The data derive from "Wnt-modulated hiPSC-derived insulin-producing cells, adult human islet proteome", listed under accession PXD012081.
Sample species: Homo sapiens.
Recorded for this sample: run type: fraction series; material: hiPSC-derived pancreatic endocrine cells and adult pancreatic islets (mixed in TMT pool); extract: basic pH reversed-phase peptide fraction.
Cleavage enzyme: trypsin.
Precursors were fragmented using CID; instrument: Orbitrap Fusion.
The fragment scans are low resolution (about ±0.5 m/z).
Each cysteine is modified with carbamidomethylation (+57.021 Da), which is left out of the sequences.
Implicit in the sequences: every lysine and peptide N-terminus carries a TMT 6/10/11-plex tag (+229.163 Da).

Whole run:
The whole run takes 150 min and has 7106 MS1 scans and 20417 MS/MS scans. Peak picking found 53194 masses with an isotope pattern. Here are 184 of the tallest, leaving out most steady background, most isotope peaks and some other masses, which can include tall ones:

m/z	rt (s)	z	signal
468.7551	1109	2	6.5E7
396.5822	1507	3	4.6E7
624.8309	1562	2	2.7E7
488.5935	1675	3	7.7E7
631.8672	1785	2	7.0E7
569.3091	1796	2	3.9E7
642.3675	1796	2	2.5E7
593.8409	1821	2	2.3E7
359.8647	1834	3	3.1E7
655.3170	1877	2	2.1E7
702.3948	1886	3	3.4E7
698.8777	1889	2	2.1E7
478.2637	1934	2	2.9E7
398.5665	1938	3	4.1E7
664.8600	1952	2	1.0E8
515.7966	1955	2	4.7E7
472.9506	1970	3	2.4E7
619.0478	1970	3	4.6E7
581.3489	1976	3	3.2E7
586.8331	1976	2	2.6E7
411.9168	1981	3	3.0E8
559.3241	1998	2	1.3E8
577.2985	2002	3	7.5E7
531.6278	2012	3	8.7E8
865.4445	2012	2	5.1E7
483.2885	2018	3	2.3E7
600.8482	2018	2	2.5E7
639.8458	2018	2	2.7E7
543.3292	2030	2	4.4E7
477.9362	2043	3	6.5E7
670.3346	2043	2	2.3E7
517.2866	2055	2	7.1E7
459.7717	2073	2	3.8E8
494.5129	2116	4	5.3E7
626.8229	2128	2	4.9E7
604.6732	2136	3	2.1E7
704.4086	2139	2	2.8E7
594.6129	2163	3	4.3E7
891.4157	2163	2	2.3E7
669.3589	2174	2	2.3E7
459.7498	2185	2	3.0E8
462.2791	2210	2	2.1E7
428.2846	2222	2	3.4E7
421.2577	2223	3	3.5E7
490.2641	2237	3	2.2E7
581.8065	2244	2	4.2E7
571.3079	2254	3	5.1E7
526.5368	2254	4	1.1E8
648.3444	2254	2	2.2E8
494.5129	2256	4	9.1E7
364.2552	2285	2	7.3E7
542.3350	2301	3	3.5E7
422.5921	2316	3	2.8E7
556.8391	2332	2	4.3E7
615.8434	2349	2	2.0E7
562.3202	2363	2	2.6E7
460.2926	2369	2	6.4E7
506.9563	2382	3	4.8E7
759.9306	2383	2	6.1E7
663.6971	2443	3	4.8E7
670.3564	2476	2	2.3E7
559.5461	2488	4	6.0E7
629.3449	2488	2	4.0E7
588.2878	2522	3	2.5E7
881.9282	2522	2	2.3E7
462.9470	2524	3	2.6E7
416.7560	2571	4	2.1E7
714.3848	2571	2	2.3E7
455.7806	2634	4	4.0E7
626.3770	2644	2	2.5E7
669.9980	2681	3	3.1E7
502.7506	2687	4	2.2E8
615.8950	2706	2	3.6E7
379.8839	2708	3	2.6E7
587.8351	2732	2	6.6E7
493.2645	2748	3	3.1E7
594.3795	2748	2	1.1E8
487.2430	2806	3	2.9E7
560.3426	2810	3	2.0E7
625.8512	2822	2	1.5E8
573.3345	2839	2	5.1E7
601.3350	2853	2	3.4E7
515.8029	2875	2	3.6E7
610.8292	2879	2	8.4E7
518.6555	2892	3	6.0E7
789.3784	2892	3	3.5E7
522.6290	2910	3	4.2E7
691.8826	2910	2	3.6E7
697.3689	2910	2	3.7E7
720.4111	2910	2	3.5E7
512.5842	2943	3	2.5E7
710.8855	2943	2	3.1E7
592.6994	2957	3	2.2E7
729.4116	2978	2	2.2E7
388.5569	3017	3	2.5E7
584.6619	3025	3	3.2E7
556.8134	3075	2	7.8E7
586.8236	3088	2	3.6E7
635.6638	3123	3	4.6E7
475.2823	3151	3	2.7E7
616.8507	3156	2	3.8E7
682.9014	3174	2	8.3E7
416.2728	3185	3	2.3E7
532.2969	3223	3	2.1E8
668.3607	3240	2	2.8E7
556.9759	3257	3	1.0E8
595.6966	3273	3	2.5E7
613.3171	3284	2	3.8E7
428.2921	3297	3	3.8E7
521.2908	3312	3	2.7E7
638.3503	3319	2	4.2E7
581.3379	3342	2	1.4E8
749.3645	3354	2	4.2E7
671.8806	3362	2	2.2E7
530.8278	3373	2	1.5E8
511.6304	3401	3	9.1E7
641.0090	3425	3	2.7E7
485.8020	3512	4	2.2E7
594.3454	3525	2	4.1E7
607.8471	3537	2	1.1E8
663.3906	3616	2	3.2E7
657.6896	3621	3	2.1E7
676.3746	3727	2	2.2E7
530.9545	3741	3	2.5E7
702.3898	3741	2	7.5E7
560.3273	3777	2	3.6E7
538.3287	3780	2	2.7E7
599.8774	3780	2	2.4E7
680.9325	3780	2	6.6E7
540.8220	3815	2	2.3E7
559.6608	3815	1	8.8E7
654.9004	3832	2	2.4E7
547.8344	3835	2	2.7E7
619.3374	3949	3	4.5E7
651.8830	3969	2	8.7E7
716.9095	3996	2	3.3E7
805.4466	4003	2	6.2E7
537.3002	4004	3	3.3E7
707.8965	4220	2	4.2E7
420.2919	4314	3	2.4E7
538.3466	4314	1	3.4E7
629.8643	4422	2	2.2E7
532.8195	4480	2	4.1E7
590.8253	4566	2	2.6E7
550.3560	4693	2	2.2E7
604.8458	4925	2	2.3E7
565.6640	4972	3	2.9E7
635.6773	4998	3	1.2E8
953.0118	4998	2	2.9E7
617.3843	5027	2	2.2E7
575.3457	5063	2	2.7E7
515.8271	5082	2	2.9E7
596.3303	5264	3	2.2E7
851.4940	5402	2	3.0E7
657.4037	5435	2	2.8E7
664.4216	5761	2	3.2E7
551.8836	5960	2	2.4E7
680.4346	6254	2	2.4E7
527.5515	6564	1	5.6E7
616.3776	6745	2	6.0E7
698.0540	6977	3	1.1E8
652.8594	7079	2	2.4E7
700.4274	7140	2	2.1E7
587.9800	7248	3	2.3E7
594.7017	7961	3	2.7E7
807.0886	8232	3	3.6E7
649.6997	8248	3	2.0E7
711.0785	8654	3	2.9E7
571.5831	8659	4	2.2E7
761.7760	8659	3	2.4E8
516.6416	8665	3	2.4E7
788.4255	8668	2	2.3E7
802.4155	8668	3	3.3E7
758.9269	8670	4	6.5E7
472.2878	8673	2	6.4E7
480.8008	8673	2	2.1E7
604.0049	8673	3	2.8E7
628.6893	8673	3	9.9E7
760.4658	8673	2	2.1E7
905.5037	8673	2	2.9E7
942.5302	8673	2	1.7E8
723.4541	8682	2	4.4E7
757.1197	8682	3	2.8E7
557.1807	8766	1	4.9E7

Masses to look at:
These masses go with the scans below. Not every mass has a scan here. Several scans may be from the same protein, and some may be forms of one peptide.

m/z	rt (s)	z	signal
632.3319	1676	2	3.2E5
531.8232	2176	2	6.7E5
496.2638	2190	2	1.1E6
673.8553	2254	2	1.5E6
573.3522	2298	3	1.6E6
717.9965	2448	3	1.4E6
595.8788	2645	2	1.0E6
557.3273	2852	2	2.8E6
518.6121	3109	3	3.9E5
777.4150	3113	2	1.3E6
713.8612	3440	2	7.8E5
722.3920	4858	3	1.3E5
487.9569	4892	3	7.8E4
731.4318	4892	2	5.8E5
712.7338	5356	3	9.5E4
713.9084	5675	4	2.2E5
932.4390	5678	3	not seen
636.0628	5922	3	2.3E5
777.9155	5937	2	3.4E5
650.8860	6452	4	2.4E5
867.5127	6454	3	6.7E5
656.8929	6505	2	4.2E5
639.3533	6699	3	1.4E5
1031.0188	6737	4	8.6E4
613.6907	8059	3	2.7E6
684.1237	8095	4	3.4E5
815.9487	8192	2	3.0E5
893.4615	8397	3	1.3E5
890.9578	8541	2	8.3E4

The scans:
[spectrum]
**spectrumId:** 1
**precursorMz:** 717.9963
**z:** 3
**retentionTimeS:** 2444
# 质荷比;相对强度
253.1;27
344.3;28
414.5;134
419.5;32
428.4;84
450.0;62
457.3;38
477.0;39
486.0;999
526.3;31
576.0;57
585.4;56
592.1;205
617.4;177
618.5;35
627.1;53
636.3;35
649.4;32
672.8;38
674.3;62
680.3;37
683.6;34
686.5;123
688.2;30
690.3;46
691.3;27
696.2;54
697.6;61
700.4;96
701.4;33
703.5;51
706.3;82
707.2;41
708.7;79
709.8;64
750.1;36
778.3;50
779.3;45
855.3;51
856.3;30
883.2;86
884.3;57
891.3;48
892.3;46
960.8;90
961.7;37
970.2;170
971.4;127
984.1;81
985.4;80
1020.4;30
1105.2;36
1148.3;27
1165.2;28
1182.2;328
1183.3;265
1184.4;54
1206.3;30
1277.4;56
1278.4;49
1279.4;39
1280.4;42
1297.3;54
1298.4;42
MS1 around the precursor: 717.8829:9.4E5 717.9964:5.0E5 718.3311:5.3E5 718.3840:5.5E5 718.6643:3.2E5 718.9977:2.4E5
Top hit: NLCTHDPTTCSFQEGR, near certain
Protein: Plexin-A2 (PLXNA2, O75051)
Fragment assignments: {"b5++": 428.4, "b6++": 486.0, "y10++": 592.1, "b3": 617.4, "b3 isotope": 618.5, "b10-H2O++": 706.3, "b5": 855.3, "b5 isotope": 856.3, "y7": 883.2, "y7 isotope": 884.3, "b14++": 960.8, "b6": 970.2, "b6 isotope": 971.4, "y8": 984.1, "y10": 1182.2, "y10 isotope": 1183.3, "y11": 1297.3, "y11 isotope": 1298.4}

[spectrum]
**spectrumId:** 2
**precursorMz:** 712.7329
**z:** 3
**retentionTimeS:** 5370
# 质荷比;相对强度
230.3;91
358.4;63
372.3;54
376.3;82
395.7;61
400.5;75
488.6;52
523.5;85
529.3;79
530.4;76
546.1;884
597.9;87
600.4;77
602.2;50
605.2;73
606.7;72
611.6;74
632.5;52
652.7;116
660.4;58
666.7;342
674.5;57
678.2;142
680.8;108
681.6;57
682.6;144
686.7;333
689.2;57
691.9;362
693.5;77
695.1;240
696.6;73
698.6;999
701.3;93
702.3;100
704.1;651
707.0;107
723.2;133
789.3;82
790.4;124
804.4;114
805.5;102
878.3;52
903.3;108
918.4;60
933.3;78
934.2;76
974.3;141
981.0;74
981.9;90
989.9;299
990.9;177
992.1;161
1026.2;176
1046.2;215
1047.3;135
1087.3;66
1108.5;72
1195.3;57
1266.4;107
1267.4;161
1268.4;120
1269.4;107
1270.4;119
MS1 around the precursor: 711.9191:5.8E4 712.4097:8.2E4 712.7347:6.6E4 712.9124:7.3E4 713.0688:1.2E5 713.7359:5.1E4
Top hit: AGKPYDLQIYPQER, near certain
Protein: Dipeptidyl peptidase 8 (DPP8, Q6V1X1)
Fragment assignments: {"b5++": 488.6, "y4": 529.3, "b6++": 546.1, "b7++": 602.2, "b8++": 666.7, "y11-H2O++": 702.3, "precursor-H2O+++": 707.0, "b9++": 723.2, "b10++": 804.4, "y13++": 918.4, "y7": 933.3, "b13++": 981.9}

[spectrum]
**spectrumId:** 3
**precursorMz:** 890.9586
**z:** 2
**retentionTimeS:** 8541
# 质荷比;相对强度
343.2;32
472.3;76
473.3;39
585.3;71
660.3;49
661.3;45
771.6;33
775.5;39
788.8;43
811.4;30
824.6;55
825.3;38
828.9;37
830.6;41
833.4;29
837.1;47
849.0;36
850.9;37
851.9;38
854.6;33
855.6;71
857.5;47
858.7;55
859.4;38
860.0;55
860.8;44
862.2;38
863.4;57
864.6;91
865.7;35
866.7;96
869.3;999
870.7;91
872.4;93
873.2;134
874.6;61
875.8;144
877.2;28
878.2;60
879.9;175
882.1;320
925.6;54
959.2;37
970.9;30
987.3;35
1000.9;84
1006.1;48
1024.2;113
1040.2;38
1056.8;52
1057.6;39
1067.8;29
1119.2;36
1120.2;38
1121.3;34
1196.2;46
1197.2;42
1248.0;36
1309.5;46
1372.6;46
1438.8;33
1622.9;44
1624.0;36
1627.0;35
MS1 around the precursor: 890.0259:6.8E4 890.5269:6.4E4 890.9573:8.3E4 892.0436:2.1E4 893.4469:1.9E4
Top hit: LQ[+0.9840]IWDTAGQESFR, near certain
Protein: Ras-related protein Rab-2B (RAB2B, Q8WUD1) (or a close relative)
Fragment assignments: {"b1": 343.2, "b2": 472.3, "b3": 585.3, "b4": 771.6, "b5-NH3": 869.3, "precursor-H2O++": 882.1, "y11": 1309.5, "b10": 1372.6, "y12": 1438.8}

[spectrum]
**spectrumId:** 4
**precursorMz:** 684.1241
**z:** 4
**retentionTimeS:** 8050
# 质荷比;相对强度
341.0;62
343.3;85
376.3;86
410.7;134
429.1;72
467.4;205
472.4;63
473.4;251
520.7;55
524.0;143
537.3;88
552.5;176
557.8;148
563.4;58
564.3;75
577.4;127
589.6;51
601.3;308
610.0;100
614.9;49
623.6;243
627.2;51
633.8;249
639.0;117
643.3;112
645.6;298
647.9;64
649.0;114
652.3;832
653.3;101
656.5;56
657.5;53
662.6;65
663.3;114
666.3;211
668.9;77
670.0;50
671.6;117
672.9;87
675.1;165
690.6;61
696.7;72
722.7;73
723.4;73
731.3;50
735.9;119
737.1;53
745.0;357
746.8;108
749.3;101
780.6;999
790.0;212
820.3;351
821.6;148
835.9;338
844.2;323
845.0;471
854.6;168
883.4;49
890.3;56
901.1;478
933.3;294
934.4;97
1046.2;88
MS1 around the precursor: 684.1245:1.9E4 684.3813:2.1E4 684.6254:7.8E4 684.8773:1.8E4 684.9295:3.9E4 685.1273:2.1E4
Top hit: GSYPDAILQAQAADKIHSSFR, near certain
Protein: Plasminogen activator inhibitor 2 (SERPINB2, P05120)
Fragment assignments: {"y12+++": 520.7, "b3": 537.3, "y7++": 552.5, "y14+++": 601.3, "y8++": 610.0, "b10++": 623.6, "y9++": 645.6, "b5-H2O": 731.3, "y11++": 745.0, "b17+++": 746.8, "b5": 749.3, "y12++": 780.6, "b6": 820.3, "y13++": 844.2, "y14++": 901.1, "b7": 933.3, "b7 isotope": 934.4}

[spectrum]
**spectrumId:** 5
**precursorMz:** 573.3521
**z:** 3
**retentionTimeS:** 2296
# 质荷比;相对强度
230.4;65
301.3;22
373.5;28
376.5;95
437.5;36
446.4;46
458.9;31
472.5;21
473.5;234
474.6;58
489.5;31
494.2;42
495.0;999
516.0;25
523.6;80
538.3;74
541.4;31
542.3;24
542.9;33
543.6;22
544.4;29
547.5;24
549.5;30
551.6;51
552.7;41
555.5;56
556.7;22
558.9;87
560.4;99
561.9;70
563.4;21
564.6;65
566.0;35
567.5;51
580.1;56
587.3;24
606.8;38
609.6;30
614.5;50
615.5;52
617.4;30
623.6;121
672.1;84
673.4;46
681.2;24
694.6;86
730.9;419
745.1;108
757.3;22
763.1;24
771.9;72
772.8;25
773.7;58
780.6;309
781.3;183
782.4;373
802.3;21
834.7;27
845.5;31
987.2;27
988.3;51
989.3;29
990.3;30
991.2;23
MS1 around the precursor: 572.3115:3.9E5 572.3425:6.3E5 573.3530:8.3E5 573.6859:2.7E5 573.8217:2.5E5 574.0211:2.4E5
Top hit: TGKQDGLSPK, near certain
Protein: SH3 and PX domain-containing protein 2B (SH3PXD2B, A1X283)
Fragment assignments: {"y1": 376.5, "y2": 473.5, "y2 isotope": 474.6, "b5++": 495.0, "y3": 560.4, "b8++": 623.6, "b9++": 672.1, "y4": 673.4, "y9++": 694.6, "y5": 730.9, "y6": 845.5}

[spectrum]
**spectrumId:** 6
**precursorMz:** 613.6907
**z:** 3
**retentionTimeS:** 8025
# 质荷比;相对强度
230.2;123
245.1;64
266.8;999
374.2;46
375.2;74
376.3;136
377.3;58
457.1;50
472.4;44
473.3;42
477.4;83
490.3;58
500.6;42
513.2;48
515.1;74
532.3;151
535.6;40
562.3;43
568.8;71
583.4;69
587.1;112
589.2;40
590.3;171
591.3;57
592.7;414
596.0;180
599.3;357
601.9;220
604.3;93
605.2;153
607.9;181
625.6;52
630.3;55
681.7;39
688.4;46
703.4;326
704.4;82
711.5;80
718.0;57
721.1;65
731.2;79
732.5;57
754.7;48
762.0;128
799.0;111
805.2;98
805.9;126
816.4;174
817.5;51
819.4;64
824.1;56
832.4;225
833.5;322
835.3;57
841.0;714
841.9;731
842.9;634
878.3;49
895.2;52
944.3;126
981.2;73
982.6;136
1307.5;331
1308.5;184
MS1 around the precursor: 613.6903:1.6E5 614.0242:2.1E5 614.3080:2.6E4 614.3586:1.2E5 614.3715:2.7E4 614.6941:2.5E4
Top hit: SCLLLQFTDKR, near certain
Protein: Ras-related protein Rab-2B (RAB2B, Q8WUD1) (or a close relative)
Fragment assignments: {"y2++": 266.8, "y2": 532.3, "a3": 562.3, "y7++": 568.8, "b3": 590.3, "b3 isotope": 591.3, "precursor-H2O+++": 607.9, "y8++": 625.6, "y3-NH3": 630.3, "b4": 703.4, "b4 isotope": 704.4, "y10++": 762.0, "b5": 816.4, "b5 isotope": 817.5}

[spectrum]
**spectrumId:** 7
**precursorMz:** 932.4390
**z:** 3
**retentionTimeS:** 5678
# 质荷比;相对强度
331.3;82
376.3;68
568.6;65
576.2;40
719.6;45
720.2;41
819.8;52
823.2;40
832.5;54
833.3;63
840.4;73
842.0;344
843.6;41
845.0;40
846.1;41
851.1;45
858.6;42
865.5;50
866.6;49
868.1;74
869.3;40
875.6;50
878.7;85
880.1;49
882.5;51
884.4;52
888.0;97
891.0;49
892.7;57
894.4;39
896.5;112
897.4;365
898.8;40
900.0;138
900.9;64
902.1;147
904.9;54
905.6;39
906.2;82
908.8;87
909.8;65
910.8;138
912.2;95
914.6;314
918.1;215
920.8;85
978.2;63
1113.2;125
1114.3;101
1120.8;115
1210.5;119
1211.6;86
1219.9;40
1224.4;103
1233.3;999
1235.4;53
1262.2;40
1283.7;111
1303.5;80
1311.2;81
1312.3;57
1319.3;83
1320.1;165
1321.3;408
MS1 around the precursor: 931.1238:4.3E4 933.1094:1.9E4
Top hit: TPQASTYSYETSDLCYTAEK and a sodium ion in place of a proton (+21.982 Da), position not fixed by the fragments, long shot
Protein: Microtubule-associated protein 1B (MAP1B, P46821), if the peptide is right
Fragment assignments: {"b1": 331.3, "y1": 376.3, "y3": 576.2, "y5": 840.4, "b13++": 842.0, "y17++": 1120.8, "b19++ or b9-H2O": 1210.5, "y19++": 1233.3}

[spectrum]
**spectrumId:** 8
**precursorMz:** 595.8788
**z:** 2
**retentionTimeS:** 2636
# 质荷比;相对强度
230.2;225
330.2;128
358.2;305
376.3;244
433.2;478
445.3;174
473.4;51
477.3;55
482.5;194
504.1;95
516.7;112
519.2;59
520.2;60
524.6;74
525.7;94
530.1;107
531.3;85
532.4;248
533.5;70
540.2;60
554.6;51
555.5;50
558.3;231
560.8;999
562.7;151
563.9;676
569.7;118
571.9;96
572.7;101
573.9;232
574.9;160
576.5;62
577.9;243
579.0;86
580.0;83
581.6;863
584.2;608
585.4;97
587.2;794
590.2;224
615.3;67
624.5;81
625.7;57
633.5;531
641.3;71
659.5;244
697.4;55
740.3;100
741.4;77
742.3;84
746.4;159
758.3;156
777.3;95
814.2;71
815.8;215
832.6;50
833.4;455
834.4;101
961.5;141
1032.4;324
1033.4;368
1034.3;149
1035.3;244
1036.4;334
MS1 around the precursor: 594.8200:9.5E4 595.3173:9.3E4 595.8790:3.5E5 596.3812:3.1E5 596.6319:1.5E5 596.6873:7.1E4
Top hit: QSLTVGK, near certain
Protein: Fibronectin type-III domain-containing protein 3A (FNDC3A, Q9Y2H6)
Fragment assignments: {"a1": 330.2, "b1": 358.2, "y1": 376.3, "y2": 433.2, "b2": 445.3, "y3": 532.4, "y3 isotope": 533.5, "b3-H2O": 540.2, "b3": 558.3, "precursor-H2O++": 587.2, "y4-H2O": 615.3, "y4": 633.5, "b4-H2O": 641.3, "b4": 659.5, "b5-H2O": 740.3, "y5": 746.4, "b5": 758.3, "y6": 833.4, "y6 isotope": 834.4}

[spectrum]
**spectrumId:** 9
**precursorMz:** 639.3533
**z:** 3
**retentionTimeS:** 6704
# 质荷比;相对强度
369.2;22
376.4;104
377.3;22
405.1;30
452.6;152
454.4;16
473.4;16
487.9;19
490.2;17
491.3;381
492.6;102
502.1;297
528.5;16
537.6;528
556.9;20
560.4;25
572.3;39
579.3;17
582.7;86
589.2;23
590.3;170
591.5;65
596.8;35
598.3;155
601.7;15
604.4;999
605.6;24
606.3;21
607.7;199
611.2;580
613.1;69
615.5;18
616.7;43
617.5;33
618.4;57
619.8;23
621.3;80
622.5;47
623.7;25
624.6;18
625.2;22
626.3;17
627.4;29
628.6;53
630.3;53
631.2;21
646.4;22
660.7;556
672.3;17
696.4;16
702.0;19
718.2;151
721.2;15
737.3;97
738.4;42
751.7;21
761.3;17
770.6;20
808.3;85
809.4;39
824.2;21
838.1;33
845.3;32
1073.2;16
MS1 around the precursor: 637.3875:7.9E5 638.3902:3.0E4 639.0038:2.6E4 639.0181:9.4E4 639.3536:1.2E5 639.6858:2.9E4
Top hit: not identified

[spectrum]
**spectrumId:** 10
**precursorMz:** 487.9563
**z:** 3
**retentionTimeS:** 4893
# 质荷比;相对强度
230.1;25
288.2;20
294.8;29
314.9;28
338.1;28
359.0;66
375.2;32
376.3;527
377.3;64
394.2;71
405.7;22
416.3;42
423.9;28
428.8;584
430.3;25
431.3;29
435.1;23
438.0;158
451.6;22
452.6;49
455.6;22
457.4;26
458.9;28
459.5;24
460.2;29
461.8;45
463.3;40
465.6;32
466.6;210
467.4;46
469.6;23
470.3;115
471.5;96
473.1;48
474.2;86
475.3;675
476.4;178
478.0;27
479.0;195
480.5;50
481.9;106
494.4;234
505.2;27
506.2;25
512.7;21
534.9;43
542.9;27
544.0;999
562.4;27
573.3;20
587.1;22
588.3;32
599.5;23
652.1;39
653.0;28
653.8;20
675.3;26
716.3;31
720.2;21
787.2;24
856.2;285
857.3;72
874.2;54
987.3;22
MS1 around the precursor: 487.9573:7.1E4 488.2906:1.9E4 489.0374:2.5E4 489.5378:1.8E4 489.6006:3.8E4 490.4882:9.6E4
Top hit: DIEEASLVK, near certain
Protein: Neurofilament medium polypeptide (NEFM, P07197)
Fragment assignments: {"y1": 376.3, "y1 isotope": 377.3, "b6-H2O++": 428.8, "a2": 430.3, "b6++": 438.0, "y2": 475.3, "y2 isotope": 476.4, "precursor-H2O+++": 481.9, "b7++": 494.4, "b8++": 544.0, "y3": 588.3, "b4": 716.3}

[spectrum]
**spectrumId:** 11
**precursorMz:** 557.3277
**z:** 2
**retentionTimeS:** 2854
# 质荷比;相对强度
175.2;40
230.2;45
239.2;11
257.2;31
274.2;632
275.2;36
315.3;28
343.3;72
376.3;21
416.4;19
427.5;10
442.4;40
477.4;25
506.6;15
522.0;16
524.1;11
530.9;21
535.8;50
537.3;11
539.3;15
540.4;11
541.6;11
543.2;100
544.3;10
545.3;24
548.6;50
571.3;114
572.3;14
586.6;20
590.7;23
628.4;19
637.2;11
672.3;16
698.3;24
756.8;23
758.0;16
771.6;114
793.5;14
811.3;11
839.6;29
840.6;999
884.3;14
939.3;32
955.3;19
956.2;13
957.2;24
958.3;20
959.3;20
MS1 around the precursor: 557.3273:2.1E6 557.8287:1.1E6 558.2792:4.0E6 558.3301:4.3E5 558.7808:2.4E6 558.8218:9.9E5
Top hit: LVEGPDVR, near certain
Protein: Malonyl-CoA decarboxylase, mitochondrial (MLYCD, O95822)
Fragment assignments: {"y1": 175.2, "y2-NH3": 257.2, "y2": 274.2, "a1": 315.3, "b1": 343.3, "b2": 442.4, "y5": 543.2, "y5 isotope": 544.3, "precursor-H2O++": 548.6, "b3": 571.3, "b3 isotope": 572.3, "y7": 771.6, "b6": 840.6}

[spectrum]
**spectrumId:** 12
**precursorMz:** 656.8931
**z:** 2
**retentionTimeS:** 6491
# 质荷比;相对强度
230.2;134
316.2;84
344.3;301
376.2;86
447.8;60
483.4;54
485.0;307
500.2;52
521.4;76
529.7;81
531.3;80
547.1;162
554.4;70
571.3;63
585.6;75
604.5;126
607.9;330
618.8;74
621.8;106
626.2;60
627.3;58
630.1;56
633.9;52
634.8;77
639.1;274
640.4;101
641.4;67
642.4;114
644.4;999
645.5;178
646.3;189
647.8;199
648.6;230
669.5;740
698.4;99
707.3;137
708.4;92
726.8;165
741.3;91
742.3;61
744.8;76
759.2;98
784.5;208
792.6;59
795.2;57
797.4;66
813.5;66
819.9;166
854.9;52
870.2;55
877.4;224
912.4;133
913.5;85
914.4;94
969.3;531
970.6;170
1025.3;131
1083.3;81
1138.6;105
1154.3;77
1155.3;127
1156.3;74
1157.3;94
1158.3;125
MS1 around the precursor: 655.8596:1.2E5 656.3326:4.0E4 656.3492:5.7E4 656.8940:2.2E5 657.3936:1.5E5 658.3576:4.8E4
Top hit: NPLDGSVLLR, near certain
Protein: Nectin-4 (NECTIN4, Q96NY8)
Fragment assignments: {"a1": 316.2, "b1": 344.3, "y4-NH3": 483.4, "y9++": 485.0, "y4": 500.2, "b3": 554.4, "y6-H2O": 626.2, "y6": 644.4, "y6 isotope": 645.5, "precursor-H2O++": 647.8, "b4": 669.5, "y7": 759.2, "b6": 813.5, "b7": 912.4, "b7 isotope": 913.5, "y9": 969.3, "b9": 1138.6}

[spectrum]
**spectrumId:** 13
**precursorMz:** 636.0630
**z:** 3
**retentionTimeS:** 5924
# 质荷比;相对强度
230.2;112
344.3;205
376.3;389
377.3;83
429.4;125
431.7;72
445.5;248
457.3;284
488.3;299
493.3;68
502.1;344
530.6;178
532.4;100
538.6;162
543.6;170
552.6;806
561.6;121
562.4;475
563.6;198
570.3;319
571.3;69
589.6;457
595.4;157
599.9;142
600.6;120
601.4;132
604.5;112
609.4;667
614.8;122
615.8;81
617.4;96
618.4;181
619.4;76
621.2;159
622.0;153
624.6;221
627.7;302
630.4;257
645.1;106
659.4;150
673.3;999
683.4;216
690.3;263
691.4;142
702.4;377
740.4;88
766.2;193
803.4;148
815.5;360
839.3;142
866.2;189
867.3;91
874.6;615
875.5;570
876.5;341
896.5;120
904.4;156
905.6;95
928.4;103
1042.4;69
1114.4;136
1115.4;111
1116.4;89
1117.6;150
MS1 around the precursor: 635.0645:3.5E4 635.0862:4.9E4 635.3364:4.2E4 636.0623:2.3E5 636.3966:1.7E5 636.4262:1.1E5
Top hit: TKNSLTLQWK, near certain
Protein: Fibronectin type-III domain-containing protein 3A (FNDC3A, Q9Y2H6)
Fragment assignments: {"y1": 376.3, "y1 isotope": 377.3, "b4++": 445.5, "b5++": 502.1, "b6++": 552.6, "y2": 562.4, "y2 isotope": 563.6, "b7-H2O++": 599.9, "precursor-H2O+++": 630.4, "b8++": 673.3, "y3": 690.3, "y3 isotope": 691.4, "b9++": 766.2, "y4": 803.4}

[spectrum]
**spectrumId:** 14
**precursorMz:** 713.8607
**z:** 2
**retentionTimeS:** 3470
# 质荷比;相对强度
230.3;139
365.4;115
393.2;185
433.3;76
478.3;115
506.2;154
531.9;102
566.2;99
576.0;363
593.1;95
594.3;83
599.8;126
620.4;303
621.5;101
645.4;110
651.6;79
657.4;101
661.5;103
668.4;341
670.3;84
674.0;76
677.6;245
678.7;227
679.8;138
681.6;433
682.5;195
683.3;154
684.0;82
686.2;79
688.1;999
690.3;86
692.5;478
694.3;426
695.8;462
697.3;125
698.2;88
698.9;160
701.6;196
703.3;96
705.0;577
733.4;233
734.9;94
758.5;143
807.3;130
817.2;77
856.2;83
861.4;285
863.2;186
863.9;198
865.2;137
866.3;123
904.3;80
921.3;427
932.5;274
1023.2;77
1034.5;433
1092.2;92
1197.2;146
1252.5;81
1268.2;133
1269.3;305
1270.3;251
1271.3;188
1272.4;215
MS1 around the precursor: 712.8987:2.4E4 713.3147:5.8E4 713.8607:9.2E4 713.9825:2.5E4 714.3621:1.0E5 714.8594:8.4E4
Top hit: YLNIQACCR, near certain
Protein: Leucine-rich repeat and calponin homology domain-containing protein 2 (LRCH2, Q5VUJ6)
Fragment assignments: {"b1": 393.2, "a2": 478.3, "b2": 506.2, "y4": 566.2, "b3": 620.4, "b3 isotope": 621.5, "y5": 694.3, "precursor-H2O++": 705.0, "b4": 733.4, "y6": 807.3, "b5": 861.4, "y7": 921.3, "b6": 932.5, "y8": 1034.5, "b8": 1252.5}

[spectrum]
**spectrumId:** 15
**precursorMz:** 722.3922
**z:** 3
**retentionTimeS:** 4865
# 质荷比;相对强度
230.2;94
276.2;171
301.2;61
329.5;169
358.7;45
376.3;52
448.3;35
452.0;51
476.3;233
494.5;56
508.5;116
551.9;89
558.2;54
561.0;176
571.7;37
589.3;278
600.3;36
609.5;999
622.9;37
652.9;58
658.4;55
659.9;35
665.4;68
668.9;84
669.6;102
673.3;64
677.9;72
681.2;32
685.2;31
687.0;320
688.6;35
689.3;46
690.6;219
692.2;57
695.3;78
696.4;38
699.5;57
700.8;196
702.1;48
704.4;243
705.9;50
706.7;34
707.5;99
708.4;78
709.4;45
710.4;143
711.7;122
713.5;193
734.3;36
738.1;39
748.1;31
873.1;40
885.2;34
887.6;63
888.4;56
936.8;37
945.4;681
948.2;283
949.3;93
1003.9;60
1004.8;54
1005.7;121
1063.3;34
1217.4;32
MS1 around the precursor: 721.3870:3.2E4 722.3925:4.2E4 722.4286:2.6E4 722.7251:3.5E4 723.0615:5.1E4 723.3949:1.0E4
Top hit: AKPFLSN[+0.9840]SLGGQDDTR, near certain
Protein: SH3 and PX domain-containing protein 2B (SH3PXD2B, A1X283)
Fragment assignments: {"y2": 276.2, "b1": 301.2, "b5++": 508.5, "b6++": 551.9, "b7++": 609.5, "b8++": 652.9, "b2": 658.4, "y6-H2O": 673.3, "b9-H2O++ or b9-NH3++": 700.8, "y13++": 705.9, "b10++": 738.1, "b14++": 945.4}

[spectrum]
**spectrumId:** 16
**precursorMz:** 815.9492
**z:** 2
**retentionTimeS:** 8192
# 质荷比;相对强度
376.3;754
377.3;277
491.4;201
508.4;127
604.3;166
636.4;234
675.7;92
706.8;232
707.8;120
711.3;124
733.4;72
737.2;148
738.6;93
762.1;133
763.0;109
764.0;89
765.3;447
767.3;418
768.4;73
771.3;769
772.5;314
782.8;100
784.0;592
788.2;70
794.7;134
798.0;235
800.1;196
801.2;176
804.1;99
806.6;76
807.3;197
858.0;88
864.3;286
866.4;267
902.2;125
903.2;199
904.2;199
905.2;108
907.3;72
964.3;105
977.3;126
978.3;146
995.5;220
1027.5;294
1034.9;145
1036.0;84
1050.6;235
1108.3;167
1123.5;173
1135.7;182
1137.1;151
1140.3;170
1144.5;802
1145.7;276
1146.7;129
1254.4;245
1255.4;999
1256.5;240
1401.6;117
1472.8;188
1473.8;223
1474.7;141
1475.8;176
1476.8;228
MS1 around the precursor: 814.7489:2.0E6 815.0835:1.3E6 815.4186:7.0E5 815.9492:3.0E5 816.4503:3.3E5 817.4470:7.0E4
Top hit: FMQEVYLDK, near certain
Protein: Guanine nucleotide-binding protein-like 3-like protein (GNL3L, Q9NVN8)
Fragment assignments: {"y1": 376.3, "y2": 491.4, "b2": 508.4, "y3": 604.3, "b3": 636.4, "b4": 765.3, "y4": 767.3, "y4 isotope": 768.4, "b5": 864.3, "y5": 866.4, "y6": 995.5, "b6": 1027.5, "y7": 1123.5, "y8": 1254.4, "b8": 1255.4, "b8 isotope": 1256.5}

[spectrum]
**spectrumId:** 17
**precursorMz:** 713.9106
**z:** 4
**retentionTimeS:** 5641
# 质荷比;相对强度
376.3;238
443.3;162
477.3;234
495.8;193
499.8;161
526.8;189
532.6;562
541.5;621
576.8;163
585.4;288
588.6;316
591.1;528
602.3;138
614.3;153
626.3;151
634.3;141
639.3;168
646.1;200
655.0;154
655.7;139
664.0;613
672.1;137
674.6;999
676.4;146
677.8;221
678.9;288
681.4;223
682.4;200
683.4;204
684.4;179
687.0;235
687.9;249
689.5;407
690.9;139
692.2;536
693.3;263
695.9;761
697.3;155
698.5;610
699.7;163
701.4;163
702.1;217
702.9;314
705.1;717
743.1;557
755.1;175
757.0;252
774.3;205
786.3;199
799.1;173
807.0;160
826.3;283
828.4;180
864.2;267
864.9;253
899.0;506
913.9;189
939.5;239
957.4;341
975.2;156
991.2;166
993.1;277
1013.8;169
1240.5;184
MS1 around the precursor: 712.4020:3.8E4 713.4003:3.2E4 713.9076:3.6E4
Top hit: VQQLQISVDQHGDNLKNTK, near certain
Protein: Keratin, type II cytoskeletal 4 (KRT4, P19013) (or a close relative), a common contaminant
Fragment assignments: {"y1": 376.3, "y2": 477.3, "y9+++": 495.8, "y11+++": 576.8, "b3": 585.4, "y6++": 588.6, "y3": 591.1, "y8++": 674.6, "b4-NH3": 681.4, "b4": 698.5, "b4 isotope": 699.7, "y9++": 743.1, "y16+++": 757.0, "y10++": 807.0, "b5": 826.3, "y11++": 864.9, "y12++": 913.9, "b6": 939.5, "y13++": 957.4, "b9": 1240.5}

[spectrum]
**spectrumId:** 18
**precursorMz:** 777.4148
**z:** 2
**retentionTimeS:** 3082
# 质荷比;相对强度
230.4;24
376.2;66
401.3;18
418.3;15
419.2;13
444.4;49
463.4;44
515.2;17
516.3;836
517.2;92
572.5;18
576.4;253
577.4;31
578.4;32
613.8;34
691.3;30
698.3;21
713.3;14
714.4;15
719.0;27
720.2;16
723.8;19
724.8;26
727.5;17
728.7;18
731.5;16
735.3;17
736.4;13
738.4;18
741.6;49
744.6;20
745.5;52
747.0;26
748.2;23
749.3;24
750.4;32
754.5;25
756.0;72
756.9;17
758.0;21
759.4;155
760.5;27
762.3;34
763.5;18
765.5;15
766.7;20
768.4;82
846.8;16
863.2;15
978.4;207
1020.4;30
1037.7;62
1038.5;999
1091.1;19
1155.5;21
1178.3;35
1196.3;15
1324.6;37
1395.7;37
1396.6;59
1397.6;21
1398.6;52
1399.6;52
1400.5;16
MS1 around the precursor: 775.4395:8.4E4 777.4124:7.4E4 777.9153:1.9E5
Top hit: GGGDPYSDLSK, near certain
Protein: Metal transporter CNNM3 (CNNM3, Q8NE01)
Fragment assignments: {"y1": 376.2, "y2": 463.4, "b4": 516.3, "b4 isotope": 517.2, "y3": 576.4, "y4": 691.3, "b6-NH3": 759.4, "precursor-H2O++": 768.4, "b8": 978.4, "y7": 1038.5}

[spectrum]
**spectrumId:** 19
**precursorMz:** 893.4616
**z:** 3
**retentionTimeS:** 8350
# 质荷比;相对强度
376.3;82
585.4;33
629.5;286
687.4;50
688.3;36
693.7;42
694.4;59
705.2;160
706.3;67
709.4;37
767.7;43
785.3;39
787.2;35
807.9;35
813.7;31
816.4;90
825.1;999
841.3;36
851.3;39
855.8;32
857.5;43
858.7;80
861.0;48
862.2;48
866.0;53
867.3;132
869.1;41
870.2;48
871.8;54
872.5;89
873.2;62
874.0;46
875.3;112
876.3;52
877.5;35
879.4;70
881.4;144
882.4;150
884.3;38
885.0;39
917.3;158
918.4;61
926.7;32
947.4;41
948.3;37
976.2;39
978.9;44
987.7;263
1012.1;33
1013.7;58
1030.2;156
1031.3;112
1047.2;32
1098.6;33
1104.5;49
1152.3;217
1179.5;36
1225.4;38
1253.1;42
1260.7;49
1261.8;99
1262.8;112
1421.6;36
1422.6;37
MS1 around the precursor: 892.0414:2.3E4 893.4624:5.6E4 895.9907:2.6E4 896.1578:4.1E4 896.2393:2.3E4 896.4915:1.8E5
Top hit: NQLAEKDEFDIPDLTDNSR, near certain
Protein: Serine/threonine-protein kinase MRCK gamma (CDC42BPG, Q6DT37)
Fragment assignments: {"y3": 376.3, "b3": 585.4, "b7++": 629.5, "y6": 705.2, "y6 isotope": 706.3, "b5": 785.3, "b10-NH3++ or b10-H2O++": 816.4, "b10++": 825.1, "b11-H2O++": 872.5, "b11++": 881.4, "y8": 917.3, "y8 isotope": 918.4, "y14++": 947.4, "b13++": 987.7, "y15++": 1012.1, "y9": 1030.2, "y9 isotope": 1031.3, "b16++": 1152.3, "y12": 1421.6, "y12 isotope": 1422.6}

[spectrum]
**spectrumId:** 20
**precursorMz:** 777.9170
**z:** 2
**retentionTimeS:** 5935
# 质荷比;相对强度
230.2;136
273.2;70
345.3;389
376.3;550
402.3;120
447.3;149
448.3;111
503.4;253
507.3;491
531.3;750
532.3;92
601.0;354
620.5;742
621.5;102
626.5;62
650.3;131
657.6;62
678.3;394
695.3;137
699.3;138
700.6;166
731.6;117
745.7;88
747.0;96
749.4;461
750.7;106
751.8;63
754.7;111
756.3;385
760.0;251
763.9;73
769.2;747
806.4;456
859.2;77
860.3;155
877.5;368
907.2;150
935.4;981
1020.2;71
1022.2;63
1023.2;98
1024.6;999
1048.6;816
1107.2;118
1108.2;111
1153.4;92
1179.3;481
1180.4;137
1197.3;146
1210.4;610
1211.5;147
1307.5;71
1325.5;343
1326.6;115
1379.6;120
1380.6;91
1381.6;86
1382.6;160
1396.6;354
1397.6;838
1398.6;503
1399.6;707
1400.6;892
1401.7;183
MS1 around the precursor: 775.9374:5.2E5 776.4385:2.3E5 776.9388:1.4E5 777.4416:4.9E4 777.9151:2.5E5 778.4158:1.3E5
Top hit: DGEFQELMK, near certain
Protein: Mediator of RNA polymerase II transcription subunit 4 (MED4, Q9NPJ6)
Fragment assignments: {"b1": 345.3, "y1": 376.3, "b2": 402.3, "a3": 503.4, "y2": 507.3, "b3": 531.3, "b3 isotope": 532.3, "y3": 620.5, "y3 isotope": 621.5, "a4": 650.3, "b4": 678.3, "y4": 749.4, "precursor-H2O++": 769.2, "b5": 806.4, "y5": 877.5, "b6": 935.4, "y6": 1024.6, "b7": 1048.6}

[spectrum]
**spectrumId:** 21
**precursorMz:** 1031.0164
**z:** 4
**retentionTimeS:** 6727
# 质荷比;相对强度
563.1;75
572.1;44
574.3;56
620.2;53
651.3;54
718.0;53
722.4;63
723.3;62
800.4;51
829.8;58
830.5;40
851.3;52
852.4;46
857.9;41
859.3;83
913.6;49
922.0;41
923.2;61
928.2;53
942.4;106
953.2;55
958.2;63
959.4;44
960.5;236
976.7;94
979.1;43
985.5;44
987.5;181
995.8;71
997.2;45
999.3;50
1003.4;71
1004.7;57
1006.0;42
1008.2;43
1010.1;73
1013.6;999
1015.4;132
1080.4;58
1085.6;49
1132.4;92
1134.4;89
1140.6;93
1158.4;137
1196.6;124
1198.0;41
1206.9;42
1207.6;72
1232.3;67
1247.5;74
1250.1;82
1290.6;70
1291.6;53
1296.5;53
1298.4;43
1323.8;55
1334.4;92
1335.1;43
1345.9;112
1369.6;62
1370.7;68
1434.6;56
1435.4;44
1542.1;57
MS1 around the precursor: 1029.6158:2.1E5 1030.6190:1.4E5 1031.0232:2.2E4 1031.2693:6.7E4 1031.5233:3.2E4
Top hit: LSSGPEQITLEASSTEGHPGAPSPQHTDQTEAFQK, very likely
Protein: Pyridoxal-dependent decarboxylase domain-containing protein 1 (PDXDC1, Q6P996)
Fragment assignments: {"b4": 574.3, "y3": 651.3, "y4": 722.4, "b6": 800.4, "a8": 1013.6, "b31+++": 1134.4, "b23++": 1232.3}

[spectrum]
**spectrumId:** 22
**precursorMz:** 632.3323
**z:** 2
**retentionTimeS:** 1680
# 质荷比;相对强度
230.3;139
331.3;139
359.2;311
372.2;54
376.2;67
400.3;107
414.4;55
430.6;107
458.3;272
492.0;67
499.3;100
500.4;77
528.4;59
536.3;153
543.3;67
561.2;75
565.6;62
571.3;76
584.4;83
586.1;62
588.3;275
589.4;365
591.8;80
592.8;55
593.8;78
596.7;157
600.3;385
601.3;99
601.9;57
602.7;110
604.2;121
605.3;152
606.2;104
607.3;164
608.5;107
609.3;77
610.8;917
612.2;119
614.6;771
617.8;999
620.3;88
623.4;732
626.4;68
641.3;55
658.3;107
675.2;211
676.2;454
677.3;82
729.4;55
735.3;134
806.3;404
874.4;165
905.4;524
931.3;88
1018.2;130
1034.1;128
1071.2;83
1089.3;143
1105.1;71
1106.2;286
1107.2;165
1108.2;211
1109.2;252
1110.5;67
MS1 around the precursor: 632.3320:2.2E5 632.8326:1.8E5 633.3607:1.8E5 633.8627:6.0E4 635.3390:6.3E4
Top hit: EVMSPTGSAR, near certain
Protein: RNA-binding protein Musashi homolog 1 (MSI1, O43347)
Fragment assignments: {"a1": 331.3, "b1": 359.2, "y4-H2O": 372.2, "b2": 458.3, "a3": 561.2, "y6": 588.3, "b3": 589.4, "precursor-H2O++": 623.4, "b4-H2O or y7-NH3": 658.3, "y7": 675.2, "b4": 676.2, "b4 isotope": 677.3, "y8": 806.3, "b6": 874.4, "y9": 905.4, "b7": 931.3}

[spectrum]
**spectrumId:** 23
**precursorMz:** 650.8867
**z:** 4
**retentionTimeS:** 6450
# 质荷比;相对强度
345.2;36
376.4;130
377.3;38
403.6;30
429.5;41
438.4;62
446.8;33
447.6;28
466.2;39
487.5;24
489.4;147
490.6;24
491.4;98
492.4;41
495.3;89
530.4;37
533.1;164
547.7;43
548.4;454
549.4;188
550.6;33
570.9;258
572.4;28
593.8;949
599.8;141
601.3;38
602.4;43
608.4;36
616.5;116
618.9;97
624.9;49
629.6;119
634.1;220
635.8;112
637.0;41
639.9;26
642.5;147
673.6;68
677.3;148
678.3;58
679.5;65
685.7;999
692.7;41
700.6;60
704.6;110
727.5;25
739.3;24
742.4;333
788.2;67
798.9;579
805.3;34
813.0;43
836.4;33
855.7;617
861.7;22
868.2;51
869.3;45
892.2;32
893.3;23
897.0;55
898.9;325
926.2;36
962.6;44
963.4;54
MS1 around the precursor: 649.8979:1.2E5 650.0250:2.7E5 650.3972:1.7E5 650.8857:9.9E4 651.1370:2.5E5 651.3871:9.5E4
Top hit: QVGNVTKPTVIISQEGDK, near certain
Protein: Fatty acid-binding protein, brain (FABP7, O15540)
Fragment assignments: {"y1": 376.4, "y1 isotope": 377.3, "y2": 491.4, "y2 isotope": 492.4, "y3-H2O": 530.4, "y3": 548.4, "y3 isotope": 549.4, "b7++": 593.8, "y4": 677.3, "y4 isotope": 678.3, "b5": 727.5, "b10++": 742.4, "b11++": 798.9, "b13++": 898.9}

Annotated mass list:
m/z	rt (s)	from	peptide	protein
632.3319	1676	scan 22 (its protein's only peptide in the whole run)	EVMSPTGSAR	MSI1 (rests on one peptide)
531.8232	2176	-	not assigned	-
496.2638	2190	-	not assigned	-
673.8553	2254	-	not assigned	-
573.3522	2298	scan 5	TGKQDGLSPK	SH3PXD2B
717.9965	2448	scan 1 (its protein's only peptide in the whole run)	NLCTHDPTTCSFQEGR	PLXNA2 (rests on one peptide)
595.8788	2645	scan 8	QSLTVGK	FNDC3A
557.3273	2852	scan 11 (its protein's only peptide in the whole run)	LVEGPDVR	MLYCD (rests on one peptide)
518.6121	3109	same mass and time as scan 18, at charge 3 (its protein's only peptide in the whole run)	GGGDPYSDLSK	CNNM3 (rests on one peptide)
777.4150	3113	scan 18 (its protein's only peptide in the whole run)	GGGDPYSDLSK	CNNM3 (rests on one peptide)
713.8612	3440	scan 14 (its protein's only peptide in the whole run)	YLNIQACCR	LRCH2 (rests on one peptide)
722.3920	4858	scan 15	AKPFLSN[+0.9840]SLGGQDDTR	SH3PXD2B
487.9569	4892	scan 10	DIEEASLVK	NEFM
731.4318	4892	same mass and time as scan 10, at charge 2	DIEEASLVK	NEFM
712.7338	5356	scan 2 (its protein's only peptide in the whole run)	AGKPYDLQIYPQER	DPP8 (rests on one peptide)
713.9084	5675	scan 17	VQQLQISVDQHGDNLKNTK	KRT4 (or a close relative), a contaminant
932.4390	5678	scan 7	TPQASTYSYETSDLCYTAEK with a sodium ion in place of a proton (+21.982 Da); the site is not settled (only a guess)	MAP1B, if the peptide is right
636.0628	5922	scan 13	TKNSLTLQWK	FNDC3A
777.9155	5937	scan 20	DGEFQELMK	MED4
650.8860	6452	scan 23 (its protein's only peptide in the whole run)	QVGNVTKPTVIISQEGDK	FABP7 (rests on one peptide)
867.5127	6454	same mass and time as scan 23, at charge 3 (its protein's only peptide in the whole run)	QVGNVTKPTVIISQEGDK	FABP7 (rests on one peptide)
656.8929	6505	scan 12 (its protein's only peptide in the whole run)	NPLDGSVLLR	NECTIN4 (rests on one peptide)
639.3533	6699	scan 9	not assigned	-
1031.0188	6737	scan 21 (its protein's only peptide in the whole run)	LSSGPEQITLEASSTEGHPGAPSPQHTDQTEAFQK	PDXDC1 (rests on one peptide)
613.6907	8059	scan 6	SCLLLQFTDKR	RAB2B (or a close relative)
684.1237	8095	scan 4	GSYPDAILQAQAADKIHSSFR	SERPINB2
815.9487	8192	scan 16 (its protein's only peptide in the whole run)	FMQEVYLDK	GNL3L (rests on one peptide)
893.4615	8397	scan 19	NQLAEKDEFDIPDLTDNSR	CDC42BPG
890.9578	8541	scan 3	LQ[+0.9840]IWDTAGQESFR	RAB2B (or a close relative)

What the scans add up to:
- Scans 3 and 6: 2 peptides of Ras-related protein Rab-2B (RAB2B, Q8WUD1). These scans cover residues 20-30 and 57-69 of its 216 residues. Each could also come from a close relative.
- Scans 5 and 15: 2 peptides of SH3 and PX domain-containing protein 2B (SH3PXD2B, A1X283). These scans cover residues 713-722 and 804-819 of its 911 residues.
- Scans 8 and 13: 2 peptides of Fibronectin type-III domain-containing protein 3A (FNDC3A, Q9Y2H6). These scans cover residues 383-392 and 903-909 of its 1198 residues.